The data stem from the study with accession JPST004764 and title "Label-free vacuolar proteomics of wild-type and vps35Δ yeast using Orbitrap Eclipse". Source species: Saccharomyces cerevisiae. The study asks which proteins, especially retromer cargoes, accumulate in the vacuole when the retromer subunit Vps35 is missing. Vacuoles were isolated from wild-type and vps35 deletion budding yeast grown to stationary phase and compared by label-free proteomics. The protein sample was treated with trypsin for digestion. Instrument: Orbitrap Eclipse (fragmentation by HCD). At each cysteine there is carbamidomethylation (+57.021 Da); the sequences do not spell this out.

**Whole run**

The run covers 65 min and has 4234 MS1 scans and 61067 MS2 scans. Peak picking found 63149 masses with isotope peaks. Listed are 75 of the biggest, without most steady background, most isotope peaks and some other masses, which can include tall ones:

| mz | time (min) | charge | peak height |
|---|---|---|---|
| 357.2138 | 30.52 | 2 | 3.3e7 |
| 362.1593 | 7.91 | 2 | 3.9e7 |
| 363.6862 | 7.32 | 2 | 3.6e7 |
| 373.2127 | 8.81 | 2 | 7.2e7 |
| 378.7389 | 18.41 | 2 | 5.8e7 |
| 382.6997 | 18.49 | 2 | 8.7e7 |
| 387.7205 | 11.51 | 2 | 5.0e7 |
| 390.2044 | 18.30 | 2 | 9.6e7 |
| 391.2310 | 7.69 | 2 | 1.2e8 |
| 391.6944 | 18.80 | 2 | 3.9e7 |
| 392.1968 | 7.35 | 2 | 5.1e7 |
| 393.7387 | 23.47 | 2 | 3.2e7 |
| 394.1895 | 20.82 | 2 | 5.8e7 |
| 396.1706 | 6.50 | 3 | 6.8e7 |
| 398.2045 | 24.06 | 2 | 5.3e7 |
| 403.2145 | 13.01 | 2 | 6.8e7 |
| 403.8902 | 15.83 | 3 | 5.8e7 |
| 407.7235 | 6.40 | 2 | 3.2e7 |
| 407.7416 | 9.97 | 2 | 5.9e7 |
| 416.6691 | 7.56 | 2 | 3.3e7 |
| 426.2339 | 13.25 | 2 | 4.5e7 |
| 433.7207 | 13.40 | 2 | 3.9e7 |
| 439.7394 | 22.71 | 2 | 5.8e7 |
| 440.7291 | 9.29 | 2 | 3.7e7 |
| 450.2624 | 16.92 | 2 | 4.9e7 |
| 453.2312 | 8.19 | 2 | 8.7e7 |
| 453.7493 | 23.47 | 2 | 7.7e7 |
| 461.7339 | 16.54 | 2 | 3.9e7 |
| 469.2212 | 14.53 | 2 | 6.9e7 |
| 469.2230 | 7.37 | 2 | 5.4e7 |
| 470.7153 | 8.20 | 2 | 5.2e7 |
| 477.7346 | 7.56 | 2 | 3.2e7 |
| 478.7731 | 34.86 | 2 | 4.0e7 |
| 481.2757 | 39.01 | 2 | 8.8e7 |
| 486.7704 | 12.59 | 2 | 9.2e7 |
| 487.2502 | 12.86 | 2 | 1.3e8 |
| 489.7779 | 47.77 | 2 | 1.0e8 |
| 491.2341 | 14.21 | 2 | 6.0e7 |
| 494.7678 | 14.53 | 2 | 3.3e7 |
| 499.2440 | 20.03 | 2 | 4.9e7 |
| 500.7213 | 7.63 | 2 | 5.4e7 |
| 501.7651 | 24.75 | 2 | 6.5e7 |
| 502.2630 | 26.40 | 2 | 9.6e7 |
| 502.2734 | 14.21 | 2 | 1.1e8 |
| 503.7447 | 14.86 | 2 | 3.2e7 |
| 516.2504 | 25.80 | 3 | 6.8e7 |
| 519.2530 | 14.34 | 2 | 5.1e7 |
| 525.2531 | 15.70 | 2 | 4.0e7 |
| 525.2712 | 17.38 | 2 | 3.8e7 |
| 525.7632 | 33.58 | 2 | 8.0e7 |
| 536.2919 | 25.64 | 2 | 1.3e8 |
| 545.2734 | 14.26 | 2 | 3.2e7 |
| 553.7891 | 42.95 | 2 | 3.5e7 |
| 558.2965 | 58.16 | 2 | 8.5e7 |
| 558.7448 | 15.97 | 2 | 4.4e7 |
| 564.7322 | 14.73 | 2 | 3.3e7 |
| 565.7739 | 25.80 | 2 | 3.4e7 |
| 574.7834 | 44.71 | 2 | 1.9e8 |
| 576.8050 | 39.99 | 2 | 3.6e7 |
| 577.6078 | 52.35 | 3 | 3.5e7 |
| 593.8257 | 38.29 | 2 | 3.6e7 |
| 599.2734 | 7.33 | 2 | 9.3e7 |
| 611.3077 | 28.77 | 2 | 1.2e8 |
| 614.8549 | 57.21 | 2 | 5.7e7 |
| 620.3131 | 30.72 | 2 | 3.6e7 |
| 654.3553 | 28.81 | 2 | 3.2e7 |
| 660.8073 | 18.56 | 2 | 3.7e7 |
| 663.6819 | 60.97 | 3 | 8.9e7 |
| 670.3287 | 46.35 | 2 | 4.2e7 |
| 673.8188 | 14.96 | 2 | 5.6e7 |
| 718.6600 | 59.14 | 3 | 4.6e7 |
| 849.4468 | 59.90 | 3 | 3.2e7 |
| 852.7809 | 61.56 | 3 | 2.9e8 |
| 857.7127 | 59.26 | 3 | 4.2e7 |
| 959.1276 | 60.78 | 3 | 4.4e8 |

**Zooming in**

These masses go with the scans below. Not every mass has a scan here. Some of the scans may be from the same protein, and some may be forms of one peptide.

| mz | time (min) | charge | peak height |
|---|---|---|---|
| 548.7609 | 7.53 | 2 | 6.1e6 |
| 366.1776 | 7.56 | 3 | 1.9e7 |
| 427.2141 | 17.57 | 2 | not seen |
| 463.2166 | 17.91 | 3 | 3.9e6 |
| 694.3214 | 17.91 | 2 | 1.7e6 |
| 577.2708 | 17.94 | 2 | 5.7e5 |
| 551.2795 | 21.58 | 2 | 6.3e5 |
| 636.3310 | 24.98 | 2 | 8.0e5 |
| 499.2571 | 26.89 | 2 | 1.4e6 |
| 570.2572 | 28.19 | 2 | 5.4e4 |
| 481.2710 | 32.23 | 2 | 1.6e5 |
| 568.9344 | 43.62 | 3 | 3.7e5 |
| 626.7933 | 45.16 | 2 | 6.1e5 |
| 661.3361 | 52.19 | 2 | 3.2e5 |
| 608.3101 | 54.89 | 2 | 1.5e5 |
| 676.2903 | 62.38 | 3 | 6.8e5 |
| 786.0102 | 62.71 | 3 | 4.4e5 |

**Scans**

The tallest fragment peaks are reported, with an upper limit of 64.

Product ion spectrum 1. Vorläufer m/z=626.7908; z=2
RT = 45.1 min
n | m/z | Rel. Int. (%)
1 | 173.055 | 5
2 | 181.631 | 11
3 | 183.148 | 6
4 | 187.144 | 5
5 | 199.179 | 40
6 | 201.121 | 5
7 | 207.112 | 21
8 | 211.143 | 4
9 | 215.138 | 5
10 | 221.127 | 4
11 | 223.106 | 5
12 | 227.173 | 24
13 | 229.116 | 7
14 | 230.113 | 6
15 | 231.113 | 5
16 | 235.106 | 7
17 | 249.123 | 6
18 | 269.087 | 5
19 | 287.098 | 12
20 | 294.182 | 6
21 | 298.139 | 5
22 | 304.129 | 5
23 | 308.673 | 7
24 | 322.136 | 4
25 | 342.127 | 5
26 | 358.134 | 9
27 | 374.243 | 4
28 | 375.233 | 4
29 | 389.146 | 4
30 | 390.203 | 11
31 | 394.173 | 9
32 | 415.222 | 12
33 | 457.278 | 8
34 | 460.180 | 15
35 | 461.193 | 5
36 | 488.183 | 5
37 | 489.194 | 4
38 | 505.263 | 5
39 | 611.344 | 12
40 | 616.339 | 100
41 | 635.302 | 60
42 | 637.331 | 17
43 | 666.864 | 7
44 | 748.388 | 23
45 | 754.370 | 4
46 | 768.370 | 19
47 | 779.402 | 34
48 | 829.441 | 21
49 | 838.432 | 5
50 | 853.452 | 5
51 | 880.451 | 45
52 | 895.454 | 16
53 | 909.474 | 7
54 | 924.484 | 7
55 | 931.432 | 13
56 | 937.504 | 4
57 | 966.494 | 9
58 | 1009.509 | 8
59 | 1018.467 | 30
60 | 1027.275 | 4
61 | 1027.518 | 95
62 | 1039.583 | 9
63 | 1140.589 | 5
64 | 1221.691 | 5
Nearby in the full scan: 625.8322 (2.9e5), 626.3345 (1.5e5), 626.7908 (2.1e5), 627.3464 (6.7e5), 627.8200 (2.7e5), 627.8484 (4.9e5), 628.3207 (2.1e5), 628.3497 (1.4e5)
Ions assigned: none
Candidate peptides: no peptide assigned

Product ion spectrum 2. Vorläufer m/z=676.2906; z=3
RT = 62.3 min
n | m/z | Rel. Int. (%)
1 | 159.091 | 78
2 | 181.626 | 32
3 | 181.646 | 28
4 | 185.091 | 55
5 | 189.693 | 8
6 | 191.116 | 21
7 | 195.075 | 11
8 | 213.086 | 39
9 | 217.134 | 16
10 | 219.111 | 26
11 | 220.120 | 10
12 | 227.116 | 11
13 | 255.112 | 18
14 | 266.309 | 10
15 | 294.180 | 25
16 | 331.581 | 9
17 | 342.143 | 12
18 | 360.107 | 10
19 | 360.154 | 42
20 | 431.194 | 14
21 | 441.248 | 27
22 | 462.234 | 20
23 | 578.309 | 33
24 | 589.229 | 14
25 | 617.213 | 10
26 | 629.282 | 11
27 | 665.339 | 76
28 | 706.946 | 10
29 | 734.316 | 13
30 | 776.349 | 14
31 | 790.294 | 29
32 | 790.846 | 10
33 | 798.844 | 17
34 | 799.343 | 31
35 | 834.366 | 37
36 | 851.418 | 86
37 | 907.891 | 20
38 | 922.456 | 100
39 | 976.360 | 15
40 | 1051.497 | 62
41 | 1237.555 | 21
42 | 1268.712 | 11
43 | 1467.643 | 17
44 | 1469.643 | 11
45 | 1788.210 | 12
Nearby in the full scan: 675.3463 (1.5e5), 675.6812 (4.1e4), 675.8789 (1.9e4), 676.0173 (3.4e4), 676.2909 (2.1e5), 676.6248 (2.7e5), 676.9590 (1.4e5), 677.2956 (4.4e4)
Ions assigned: immonium W at 159.091 | a2+ at 185.091 | internal-FA-CO at 191.116 | b2-H2O+ at 195.075 | b2+ at 213.086 | internal-FA at 219.111 | y2+ at 294.180 | b3-H2O+ at 342.143 | b3+ at 360.154 | b4+ at 431.194 | y3+ at 441.248 | y4+ at 578.309 | y5+ at 665.339 | y11++ at 734.316 | b7+ at 790.294 | y12++ at 798.844 | y12++ isotope at 799.343 | y13++ at 834.366 | y6+ at 851.418 | y14++ at 907.891 | y7+ at 922.456 | b8+ at 976.360 | y8+ at 1051.497 | y11+ at 1467.643
Candidate peptides:
1) DPFAEDDWEAWSHFFK	0.99
Protein: Enolase 2 (ENO2, P00925) (or a close relative)

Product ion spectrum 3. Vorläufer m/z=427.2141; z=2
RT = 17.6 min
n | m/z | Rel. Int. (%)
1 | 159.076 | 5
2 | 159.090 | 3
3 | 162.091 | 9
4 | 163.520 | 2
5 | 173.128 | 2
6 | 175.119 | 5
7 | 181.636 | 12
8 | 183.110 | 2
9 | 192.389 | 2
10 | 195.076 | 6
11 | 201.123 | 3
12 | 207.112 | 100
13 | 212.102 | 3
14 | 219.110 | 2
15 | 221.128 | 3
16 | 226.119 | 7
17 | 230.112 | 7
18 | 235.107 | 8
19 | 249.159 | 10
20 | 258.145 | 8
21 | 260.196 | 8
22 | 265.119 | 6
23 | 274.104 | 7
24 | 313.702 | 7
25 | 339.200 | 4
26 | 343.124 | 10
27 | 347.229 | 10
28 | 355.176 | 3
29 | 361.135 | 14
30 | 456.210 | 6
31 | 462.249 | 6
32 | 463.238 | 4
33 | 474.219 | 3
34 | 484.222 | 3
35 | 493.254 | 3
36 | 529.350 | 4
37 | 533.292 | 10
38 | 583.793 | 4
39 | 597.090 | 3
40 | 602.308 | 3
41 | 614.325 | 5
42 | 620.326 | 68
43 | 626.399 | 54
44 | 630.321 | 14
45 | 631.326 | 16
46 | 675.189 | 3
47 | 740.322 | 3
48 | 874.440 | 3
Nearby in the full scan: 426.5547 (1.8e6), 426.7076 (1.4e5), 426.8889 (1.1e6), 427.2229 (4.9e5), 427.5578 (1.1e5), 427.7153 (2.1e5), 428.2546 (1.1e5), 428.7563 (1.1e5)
Ions assigned: none
Candidate peptides: no reliable match

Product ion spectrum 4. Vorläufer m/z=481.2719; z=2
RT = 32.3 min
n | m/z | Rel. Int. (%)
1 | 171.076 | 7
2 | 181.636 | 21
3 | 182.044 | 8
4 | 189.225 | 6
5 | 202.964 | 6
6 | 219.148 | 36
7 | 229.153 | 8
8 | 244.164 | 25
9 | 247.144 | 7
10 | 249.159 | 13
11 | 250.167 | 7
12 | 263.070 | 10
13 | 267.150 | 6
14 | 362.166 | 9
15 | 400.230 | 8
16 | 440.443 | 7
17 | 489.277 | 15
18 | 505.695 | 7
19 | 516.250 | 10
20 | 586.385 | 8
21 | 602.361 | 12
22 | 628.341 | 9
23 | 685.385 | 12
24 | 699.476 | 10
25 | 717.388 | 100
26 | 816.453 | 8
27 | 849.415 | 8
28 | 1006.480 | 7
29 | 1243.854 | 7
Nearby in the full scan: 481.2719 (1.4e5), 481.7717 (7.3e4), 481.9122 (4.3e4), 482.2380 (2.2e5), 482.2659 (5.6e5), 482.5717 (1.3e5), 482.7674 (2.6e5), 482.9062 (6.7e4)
Ions assigned: y2-NH3+ at 229.153 | y4++ at 244.164 | b2+ at 263.070 | y5+ at 586.385 | y6+ at 699.476
Candidate peptides:
1) DM[Oxidation]IVQLVK	0.90
Protein: Protein disulfide-isomerase EUG1 (EUG1, P32474)

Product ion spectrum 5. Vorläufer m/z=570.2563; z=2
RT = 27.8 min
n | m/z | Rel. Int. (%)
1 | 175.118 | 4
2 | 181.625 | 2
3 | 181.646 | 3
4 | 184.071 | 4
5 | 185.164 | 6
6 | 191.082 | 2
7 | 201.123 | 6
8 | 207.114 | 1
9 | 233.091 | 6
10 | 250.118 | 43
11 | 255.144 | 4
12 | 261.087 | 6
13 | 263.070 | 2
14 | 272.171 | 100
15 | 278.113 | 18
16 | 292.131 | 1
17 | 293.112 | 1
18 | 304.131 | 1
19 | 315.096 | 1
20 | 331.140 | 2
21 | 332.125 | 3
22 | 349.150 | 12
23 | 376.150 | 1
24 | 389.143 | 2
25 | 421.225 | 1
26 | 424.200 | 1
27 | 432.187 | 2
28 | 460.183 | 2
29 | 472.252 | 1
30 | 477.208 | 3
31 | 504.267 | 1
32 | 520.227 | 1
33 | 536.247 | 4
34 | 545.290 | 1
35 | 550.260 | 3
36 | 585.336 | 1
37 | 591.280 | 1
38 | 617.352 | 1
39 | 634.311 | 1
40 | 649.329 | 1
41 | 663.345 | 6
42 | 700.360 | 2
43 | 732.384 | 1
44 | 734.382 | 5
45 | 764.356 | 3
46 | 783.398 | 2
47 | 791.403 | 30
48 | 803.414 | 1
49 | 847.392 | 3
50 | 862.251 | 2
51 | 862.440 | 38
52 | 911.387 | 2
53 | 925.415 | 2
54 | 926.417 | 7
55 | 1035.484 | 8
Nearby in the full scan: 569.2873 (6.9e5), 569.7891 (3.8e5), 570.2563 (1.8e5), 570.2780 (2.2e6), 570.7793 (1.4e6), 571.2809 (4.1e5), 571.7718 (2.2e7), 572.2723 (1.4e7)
Ions assigned: y1+ at 175.118 | a2+ at 201.123 | b3+ at 376.150 | y3+ at 421.225 | y4+ at 536.247 | y5+ at 649.329 | y6-CH4SO+ at 700.360 | y6+ at 764.356 | y7-CH4SO+ at 847.392 | y7+ at 911.387
Candidate peptides:
1) DIM[Oxidation]DIDVM[Oxidation]R	0.90
Protein: Actin patches distal protein 1 (APD1, P38281)

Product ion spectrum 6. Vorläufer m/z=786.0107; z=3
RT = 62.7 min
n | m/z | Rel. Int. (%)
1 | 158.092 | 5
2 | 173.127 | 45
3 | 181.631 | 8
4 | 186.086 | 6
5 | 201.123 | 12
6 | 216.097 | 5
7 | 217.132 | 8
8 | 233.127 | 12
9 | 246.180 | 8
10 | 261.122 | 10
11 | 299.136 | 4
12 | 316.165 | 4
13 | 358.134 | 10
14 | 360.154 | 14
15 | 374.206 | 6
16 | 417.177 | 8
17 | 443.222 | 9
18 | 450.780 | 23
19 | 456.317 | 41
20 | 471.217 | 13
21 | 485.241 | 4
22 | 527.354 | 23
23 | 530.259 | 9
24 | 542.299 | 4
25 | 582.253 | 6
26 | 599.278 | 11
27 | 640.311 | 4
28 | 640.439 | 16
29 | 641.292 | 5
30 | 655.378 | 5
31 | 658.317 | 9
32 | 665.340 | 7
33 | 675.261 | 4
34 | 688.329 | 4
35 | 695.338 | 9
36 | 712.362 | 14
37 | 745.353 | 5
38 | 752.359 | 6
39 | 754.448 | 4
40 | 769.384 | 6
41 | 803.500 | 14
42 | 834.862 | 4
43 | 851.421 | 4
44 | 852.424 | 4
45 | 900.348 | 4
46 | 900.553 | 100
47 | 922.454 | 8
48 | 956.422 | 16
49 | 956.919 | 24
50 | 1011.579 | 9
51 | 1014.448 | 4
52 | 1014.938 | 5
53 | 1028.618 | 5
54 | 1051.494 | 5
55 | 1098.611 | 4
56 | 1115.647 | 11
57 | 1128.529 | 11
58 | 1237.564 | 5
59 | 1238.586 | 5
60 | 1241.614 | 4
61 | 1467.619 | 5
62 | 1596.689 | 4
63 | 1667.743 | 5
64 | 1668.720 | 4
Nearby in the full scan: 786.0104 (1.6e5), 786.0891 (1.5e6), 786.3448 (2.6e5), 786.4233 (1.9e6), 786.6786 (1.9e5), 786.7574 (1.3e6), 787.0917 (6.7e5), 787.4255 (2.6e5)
Against scan 2, the neutral mass is about 329.16 Da heavier. Recurring here: that scan's y5+, y6+, y7+, y8+ and y11+.
Ions assigned: a2+ at 173.127 | b2+ at 201.123 | y5+ at 665.340 | y6+ at 851.421 | y7+ at 922.454 | y15++ at 956.422 | y15++ isotope at 956.919 | y8+ at 1051.494 | y9+ at 1237.564 | y11+ at 1467.619 | y12+ at 1596.689 | y13+ at 1667.743
Candidate peptides:
1) SIEDPFAEDDWEAWSHFFK	0.98
Protein: Enolase 2 (ENO2, P00925) (or a close relative)

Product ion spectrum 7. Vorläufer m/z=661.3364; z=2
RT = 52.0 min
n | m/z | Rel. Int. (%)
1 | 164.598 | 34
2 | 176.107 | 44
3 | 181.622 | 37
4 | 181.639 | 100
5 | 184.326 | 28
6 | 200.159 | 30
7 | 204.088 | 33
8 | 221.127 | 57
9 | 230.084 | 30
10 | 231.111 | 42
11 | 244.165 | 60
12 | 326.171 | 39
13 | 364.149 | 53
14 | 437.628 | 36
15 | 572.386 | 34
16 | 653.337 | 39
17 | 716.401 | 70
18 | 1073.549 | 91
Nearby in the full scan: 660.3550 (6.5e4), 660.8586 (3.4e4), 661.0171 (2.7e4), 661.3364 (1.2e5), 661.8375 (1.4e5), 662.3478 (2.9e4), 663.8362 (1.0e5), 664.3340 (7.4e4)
Ions assigned: a2+ at 221.127 | b2-H2O+ at 231.111 | y2+ at 244.165 | internal-PDL at 326.171 | b3+ at 364.149 | y6+ at 716.401 | y9+ at 1073.549
Candidate peptides:
1) FTDIEPDLFPK	0.80
Protein: Protein disulfide-isomerase EUG1 (EUG1, P32474), if the peptide is right

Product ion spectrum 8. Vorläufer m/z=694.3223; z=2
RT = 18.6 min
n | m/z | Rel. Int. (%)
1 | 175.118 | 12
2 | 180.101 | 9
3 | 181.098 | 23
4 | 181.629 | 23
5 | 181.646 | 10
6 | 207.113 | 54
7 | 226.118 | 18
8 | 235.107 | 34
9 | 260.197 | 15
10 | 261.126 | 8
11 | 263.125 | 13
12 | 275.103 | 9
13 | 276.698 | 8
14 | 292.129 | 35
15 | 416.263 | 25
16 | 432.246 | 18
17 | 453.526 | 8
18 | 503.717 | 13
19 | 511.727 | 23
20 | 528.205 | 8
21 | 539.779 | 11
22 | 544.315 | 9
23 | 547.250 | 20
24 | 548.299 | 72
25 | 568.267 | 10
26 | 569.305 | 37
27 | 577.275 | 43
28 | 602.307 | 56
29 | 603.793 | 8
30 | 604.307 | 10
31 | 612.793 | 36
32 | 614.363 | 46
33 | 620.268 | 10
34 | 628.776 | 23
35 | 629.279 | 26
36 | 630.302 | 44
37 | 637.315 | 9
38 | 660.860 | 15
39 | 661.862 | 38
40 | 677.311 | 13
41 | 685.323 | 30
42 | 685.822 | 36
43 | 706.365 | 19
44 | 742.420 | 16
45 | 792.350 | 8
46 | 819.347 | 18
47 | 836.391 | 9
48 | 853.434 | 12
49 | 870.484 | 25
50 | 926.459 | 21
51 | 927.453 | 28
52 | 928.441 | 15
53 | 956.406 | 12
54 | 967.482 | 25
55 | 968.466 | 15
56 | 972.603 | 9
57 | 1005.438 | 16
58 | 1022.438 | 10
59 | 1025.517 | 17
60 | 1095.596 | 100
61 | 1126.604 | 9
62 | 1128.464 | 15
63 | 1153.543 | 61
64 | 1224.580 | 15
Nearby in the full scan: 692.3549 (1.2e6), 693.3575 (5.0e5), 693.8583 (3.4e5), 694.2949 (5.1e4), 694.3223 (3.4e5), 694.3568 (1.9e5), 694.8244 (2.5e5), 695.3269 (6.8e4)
Ions assigned: a2+ at 207.113 | b2+ at 235.107 | y2+ at 260.197 | b3+ at 292.129 | y4+ at 432.246 | y10-H2O++ at 568.267 | y5+ at 569.305 | y10++ at 577.275 | y11-H2O++ at 603.793 | y11++ at 612.793 | b11-NH3++ at 620.268 | b11++ at 628.776 | b11++ isotope at 629.279 | precursor-H2O++ at 685.323 | precursor-NH3++ at 685.822 | y6+ at 706.365 | b7+ at 819.347 | y7+ at 853.434 | b8+ at 956.406 | y8+ at 967.482 | b10+ at 1128.464 | y10+ at 1153.543 | y11+ at 1224.580
Candidate peptides:
1) YAGENFHHGDKL	0.99
Protein: Enolase 2 (ENO2, P00925)

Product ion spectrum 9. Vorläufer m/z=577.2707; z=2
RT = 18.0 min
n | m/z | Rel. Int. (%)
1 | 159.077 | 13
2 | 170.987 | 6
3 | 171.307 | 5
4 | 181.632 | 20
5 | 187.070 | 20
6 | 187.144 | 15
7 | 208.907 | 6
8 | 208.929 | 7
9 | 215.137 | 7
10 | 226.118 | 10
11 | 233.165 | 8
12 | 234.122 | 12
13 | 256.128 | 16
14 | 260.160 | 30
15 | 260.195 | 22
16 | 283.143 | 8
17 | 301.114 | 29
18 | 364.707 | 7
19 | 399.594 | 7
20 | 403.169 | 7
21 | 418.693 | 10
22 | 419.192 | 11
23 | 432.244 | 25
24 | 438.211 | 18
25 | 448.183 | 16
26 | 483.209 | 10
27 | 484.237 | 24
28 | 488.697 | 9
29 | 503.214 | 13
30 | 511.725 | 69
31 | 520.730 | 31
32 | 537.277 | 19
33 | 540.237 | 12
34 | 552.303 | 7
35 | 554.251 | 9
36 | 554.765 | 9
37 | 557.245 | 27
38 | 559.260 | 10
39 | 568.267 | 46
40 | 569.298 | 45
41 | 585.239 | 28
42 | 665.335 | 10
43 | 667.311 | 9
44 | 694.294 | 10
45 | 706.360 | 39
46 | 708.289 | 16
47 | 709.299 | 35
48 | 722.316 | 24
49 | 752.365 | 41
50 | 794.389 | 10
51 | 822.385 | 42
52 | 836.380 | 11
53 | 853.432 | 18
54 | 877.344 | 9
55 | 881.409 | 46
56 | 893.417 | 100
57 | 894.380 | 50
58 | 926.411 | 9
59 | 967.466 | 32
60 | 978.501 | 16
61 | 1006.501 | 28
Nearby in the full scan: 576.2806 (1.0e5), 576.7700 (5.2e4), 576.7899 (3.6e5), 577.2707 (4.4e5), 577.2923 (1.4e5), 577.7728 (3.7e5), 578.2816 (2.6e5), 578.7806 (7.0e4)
Against scan 8, the neutral mass is about 234.10 Da lighter. The two peak together, so the shorter may have broken off the longer in the ion source. The peaks in common include scan 8's y2+, y4+, y5+, y6+, y7+ and y8+. Shifted by that mass, divided by the ion's charge: that scan's b7+ to 585.239 (b5+ here), b11++ to 511.725 (b9++ here).
Ions assigned: a2+ at 159.077 | b2+ at 187.070 | y2+ at 260.195 | b3+ at 301.114 | y4+ at 432.244 | internal-HGDK at 438.211 | b4+ at 448.183 | y8++ at 484.237 | b9-NH3++ at 503.214 | b9++ at 511.725 | a5+ at 557.245 | precursor-H2O++ at 568.267 | y5+ at 569.298 | b5+ at 585.239 | y6+ at 706.360 | y7+ at 853.432 | y8+ at 967.466
Candidate peptides:
1) GENFHHGDKL	0.99
Protein: Enolase 2 (ENO2, P00925) (or a close relative)

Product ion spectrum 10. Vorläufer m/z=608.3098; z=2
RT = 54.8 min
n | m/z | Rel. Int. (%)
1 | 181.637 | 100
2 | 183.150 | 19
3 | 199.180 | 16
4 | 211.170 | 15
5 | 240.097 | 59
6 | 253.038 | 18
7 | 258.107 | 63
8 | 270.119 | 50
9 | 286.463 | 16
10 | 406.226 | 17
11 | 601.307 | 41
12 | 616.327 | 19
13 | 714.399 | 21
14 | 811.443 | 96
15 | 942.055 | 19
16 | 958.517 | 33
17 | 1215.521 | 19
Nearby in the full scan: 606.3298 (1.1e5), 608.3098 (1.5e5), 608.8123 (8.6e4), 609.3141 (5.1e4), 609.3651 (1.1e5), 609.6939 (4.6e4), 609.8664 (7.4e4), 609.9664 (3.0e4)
Ions assigned: b2-H2O+ at 240.097 | b2+ at 258.107 | y2+ at 270.119 | y7++ at 406.226 | y5+ at 601.307 | y7+ at 811.443 | y8+ at 958.517
Candidate peptides:
1) EQFPLFAIHN	0.99
Protein: Protein disulfide-isomerase EUG1 (EUG1, P32474)

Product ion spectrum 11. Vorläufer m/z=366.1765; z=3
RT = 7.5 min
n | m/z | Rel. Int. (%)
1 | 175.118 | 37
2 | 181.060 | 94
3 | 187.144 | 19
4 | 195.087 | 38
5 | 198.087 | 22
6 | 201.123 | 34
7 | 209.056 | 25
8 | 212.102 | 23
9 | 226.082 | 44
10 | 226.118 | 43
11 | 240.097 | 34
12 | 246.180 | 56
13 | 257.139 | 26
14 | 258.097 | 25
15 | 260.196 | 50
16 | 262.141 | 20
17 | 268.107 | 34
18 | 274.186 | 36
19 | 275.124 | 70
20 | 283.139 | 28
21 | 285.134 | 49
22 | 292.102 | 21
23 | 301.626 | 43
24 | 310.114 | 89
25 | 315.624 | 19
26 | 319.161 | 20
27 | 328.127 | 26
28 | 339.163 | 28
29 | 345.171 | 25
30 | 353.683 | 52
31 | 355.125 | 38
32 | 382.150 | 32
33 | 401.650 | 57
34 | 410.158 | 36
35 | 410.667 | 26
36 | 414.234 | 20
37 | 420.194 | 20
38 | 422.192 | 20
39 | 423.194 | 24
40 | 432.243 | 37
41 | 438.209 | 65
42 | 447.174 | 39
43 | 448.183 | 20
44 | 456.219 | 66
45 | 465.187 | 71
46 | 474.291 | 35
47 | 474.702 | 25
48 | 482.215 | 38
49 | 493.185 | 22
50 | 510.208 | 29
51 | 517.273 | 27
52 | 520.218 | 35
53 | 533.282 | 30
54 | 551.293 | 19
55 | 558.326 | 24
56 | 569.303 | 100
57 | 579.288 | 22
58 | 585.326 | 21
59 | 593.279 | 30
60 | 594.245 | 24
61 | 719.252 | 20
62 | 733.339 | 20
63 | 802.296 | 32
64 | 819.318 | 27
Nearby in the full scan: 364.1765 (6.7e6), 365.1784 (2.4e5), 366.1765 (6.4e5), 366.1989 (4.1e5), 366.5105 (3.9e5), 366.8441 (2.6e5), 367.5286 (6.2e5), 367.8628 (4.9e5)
Compared with scan 9, the neutral mass is about 57.02 Da lighter. Shared peaks include scan 9's y2+, y4+ and y5+.
Ions assigned: b2-H2O+ at 226.082 | y2+ at 260.196 | internal-HGD at 310.114 | y6-NH3++ at 345.171 | y6++ at 353.683 | b7-H2O++ at 410.158 | y4-H2O+ at 414.234 | internal-FHH at 422.192 | y4+ at 432.243 | internal-HGDK at 438.209 | internal-HHGD at 447.174 | b8-NH3++ at 474.702 | b4-H2O+ at 510.208 | y5-H2O+ at 551.293 | y5+ at 569.303 | b7-H2O+ at 819.318
Candidate peptides:
1) ENFHHGDKL	0.99
Protein: Enolase 2 (ENO2, P00925) (or a close relative)

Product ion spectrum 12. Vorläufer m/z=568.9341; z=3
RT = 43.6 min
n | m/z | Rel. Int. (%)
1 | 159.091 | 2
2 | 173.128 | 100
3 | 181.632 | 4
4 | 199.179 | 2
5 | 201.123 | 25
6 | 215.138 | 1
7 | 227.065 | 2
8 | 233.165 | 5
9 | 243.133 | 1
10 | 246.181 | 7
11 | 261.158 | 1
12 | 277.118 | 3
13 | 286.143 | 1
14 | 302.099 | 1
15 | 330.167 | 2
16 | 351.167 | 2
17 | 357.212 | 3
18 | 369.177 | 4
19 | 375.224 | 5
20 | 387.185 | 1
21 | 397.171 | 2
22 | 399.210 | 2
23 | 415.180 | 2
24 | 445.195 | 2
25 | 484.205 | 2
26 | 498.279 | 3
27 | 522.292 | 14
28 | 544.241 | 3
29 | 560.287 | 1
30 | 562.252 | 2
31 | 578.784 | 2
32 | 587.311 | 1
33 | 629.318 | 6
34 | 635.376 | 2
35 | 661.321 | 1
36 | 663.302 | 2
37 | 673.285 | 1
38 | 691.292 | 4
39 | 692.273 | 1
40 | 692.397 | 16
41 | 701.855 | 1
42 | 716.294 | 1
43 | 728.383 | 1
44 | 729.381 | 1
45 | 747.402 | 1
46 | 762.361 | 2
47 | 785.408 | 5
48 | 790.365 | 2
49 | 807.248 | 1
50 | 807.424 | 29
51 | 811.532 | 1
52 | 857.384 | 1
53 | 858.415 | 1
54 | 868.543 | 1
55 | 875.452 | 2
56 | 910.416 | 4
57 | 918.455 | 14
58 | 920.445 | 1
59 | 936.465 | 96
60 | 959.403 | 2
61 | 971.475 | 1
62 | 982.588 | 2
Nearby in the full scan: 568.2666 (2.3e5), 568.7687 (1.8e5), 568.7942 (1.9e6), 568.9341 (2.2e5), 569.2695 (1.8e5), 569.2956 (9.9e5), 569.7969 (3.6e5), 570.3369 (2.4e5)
Ions assigned: immonium W at 159.091 | b2-NH3+ at 227.065 | y3+ at 399.210 | y4+ at 498.279 | y10++ at 578.784 | y5+ at 629.318 | b7-H2O+ at 716.294 | y6+ at 728.383 | y7+ at 785.408 | b9-H2O+ at 959.403 | y8+ at 971.475
Candidate peptides:
1) QDSFAANWGVMVSHR	0.90
Protein: Enolase 2 (ENO2, P00925)

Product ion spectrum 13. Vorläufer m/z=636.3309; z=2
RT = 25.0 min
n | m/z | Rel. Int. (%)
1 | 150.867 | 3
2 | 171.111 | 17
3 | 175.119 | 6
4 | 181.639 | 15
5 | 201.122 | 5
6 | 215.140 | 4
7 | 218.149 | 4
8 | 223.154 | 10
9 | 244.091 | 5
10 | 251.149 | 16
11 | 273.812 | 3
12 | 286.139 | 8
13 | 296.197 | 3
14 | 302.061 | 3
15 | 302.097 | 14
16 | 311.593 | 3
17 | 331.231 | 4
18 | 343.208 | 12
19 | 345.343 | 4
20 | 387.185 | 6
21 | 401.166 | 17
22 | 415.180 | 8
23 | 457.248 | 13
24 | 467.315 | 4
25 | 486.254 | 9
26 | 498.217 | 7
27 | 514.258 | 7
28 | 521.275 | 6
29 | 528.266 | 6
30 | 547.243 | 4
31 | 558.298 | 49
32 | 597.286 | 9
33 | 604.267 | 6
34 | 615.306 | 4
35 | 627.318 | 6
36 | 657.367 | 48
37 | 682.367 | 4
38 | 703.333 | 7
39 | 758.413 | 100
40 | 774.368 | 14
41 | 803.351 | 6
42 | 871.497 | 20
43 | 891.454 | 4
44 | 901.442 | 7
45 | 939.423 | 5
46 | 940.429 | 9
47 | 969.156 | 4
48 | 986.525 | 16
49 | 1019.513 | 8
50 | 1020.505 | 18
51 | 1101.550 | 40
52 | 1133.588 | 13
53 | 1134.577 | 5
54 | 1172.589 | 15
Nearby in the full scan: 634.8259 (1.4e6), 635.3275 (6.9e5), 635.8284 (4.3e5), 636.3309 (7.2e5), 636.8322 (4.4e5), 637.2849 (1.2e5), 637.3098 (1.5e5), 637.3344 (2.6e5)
Ions assigned: b2+ at 171.111 | y1+ at 175.119 | internal-TV at 201.122 | internal-LT at 215.140 | b3+ at 286.139 | internal-ADD at 302.097 | y3+ at 343.208 | b4+ at 401.166 | internal-ADDL at 415.180 | y4+ at 457.248 | y5+ at 558.298 | b6-H2O+ at 597.286 | y6+ at 657.367 | y7+ at 758.413 | y8+ at 871.497 | y9+ at 986.525 | y10+ at 1101.550 | y11+ at 1172.589
Candidate peptides:
1) VADDLTVTNPAR	0.99
Protein: Enolase 2 (ENO2, P00925)

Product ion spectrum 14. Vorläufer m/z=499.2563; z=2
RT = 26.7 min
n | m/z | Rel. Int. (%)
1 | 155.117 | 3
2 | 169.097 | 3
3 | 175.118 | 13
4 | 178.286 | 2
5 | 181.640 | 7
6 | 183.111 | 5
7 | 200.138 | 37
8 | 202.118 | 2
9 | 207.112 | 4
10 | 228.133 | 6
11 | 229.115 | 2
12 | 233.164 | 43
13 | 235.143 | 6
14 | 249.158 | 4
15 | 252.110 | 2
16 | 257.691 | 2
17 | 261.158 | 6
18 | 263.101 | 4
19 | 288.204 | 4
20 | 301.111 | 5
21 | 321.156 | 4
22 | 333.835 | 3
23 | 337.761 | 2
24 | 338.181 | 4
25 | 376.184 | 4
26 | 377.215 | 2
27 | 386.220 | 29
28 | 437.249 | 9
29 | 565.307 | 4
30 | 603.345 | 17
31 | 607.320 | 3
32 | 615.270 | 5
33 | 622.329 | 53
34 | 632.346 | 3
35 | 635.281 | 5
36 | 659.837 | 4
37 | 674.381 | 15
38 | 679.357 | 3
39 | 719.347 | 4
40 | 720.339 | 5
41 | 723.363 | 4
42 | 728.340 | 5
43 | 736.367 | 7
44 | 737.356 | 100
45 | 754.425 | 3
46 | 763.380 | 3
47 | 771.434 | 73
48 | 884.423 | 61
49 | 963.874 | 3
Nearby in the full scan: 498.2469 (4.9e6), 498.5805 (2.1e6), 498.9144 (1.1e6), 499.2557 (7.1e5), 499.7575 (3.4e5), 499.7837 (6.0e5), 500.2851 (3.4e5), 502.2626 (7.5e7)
Ions assigned: y1+ at 175.118 | internal-QV-CO at 200.138 | internal-QV at 228.133 | a2+ at 233.164 | b2+ at 261.158 | internal-FD at 263.101 | internal-DGQ at 301.111 | y2-NH3+ at 321.156 | y2+ at 338.181 | b3+ at 376.184 | y3+ at 437.249 | y4+ at 565.307 | y5+ at 622.329 | y6-H2O+ at 719.347 | y6+ at 737.356 | y7+ at 884.423
Candidate peptides:
1) IFDGQVYR	0.99
Protein: Protein disulfide-isomerase EUG1 (EUG1, P32474)

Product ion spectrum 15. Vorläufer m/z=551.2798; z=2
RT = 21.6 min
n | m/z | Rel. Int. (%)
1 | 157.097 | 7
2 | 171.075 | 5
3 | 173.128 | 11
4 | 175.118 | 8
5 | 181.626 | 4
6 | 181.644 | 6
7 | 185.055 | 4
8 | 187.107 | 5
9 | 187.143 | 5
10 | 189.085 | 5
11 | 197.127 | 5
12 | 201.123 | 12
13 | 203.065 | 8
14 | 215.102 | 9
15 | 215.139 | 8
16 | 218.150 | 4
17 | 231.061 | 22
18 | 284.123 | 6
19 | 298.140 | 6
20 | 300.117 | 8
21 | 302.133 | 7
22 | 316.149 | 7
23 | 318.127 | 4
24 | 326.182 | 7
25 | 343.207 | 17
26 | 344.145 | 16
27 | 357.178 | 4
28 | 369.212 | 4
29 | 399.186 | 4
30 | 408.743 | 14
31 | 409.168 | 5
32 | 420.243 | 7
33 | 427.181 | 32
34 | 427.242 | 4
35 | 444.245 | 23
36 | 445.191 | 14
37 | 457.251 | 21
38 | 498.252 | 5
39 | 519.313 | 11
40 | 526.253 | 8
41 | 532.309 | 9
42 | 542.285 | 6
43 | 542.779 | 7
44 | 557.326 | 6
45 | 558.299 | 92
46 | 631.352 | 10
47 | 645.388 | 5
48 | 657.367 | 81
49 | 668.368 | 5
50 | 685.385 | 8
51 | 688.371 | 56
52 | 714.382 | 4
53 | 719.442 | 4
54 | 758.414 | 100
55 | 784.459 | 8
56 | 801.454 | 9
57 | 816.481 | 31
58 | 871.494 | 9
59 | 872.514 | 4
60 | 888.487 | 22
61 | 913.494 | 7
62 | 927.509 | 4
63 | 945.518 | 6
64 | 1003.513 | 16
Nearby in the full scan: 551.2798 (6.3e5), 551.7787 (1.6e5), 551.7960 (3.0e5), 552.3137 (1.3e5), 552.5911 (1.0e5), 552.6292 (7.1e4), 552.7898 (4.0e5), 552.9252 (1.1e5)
Against scan 13, this peptide measures about 170.10 Da lighter. Shared peaks include that scan's y1+, y3+, y4+, y5+, y6+, y7+ and y8+. Shifted by that mass: that scan's b4+ to 231.061 (b2+ here).
Ions assigned: internal-TV-CO at 173.128 | y1+ at 175.118 | internal-LT-CO at 187.143 | internal-LT-H2O at 197.127 | internal-TV at 201.123 | a2+ at 203.065 | internal-LT at 215.139 | b2+ at 231.061 | a3+ at 316.149 | y3-NH3+ at 326.182 | y3+ at 343.207 | b3+ at 344.145 | b4-H2O+ at 427.181 | y8-H2O++ at 427.242 | b4+ at 445.191 | y4+ at 457.251 | b5-H2O+ at 526.253 | y5+ at 558.299 | y6+ at 657.367 | y7+ at 758.414 | y8+ at 871.494
Candidate peptides:
1) DDLTVTNPAR	0.99
Protein: Enolase 2 (ENO2, P00925)

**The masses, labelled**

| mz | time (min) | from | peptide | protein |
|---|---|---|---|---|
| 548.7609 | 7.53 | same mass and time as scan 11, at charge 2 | ENFHHGDKL | ENO2 (or a close relative) |
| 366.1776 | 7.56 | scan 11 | ENFHHGDKL | ENO2 (or a close relative) |
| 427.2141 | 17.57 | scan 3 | unknown | - |
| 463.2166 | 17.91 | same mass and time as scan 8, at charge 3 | YAGENFHHGDKL | ENO2 |
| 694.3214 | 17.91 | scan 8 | YAGENFHHGDKL | ENO2 |
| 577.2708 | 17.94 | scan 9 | GENFHHGDKL | ENO2 (or a close relative) |
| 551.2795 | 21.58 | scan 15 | DDLTVTNPAR | ENO2 |
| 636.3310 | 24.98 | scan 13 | VADDLTVTNPAR | ENO2 |
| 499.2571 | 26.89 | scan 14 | IFDGQVYR | EUG1 |
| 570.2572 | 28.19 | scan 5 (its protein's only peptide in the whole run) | DIM[Oxidation]DIDVM[Oxidation]R | APD1 (rests on one peptide) |
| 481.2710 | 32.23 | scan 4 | DM[Oxidation]IVQLVK | EUG1 |
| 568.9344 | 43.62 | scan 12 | QDSFAANWGVMVSHR | ENO2 |
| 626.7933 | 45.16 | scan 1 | unknown | - |
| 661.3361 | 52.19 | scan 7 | FTDIEPDLFPK (uncertain) | EUG1, if the peptide is right |
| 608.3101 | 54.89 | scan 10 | EQFPLFAIHN | EUG1 |
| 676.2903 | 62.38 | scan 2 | DPFAEDDWEAWSHFFK | ENO2 (or a close relative) |
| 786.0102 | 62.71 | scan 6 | SIEDPFAEDDWEAWSHFFK | ENO2 (or a close relative) |

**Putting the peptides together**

- Scans 2, 6, 8, 9, 11, 12, 13 and 15: 8 peptides of Enolase 2 (ENO2, P00925). These scans cover residues 294-312, 319-330, 361-375 and 426-437 of its 437 residues. 4 of the peptides could also come from a close relative.
- Scans 4, 10 and 14: 3 peptides of Protein disulfide-isomerase EUG1 (EUG1, P32474). These scans cover residues 117-124, 308-317 and 346-353 of its 517 residues. Scan 7 may belong here too.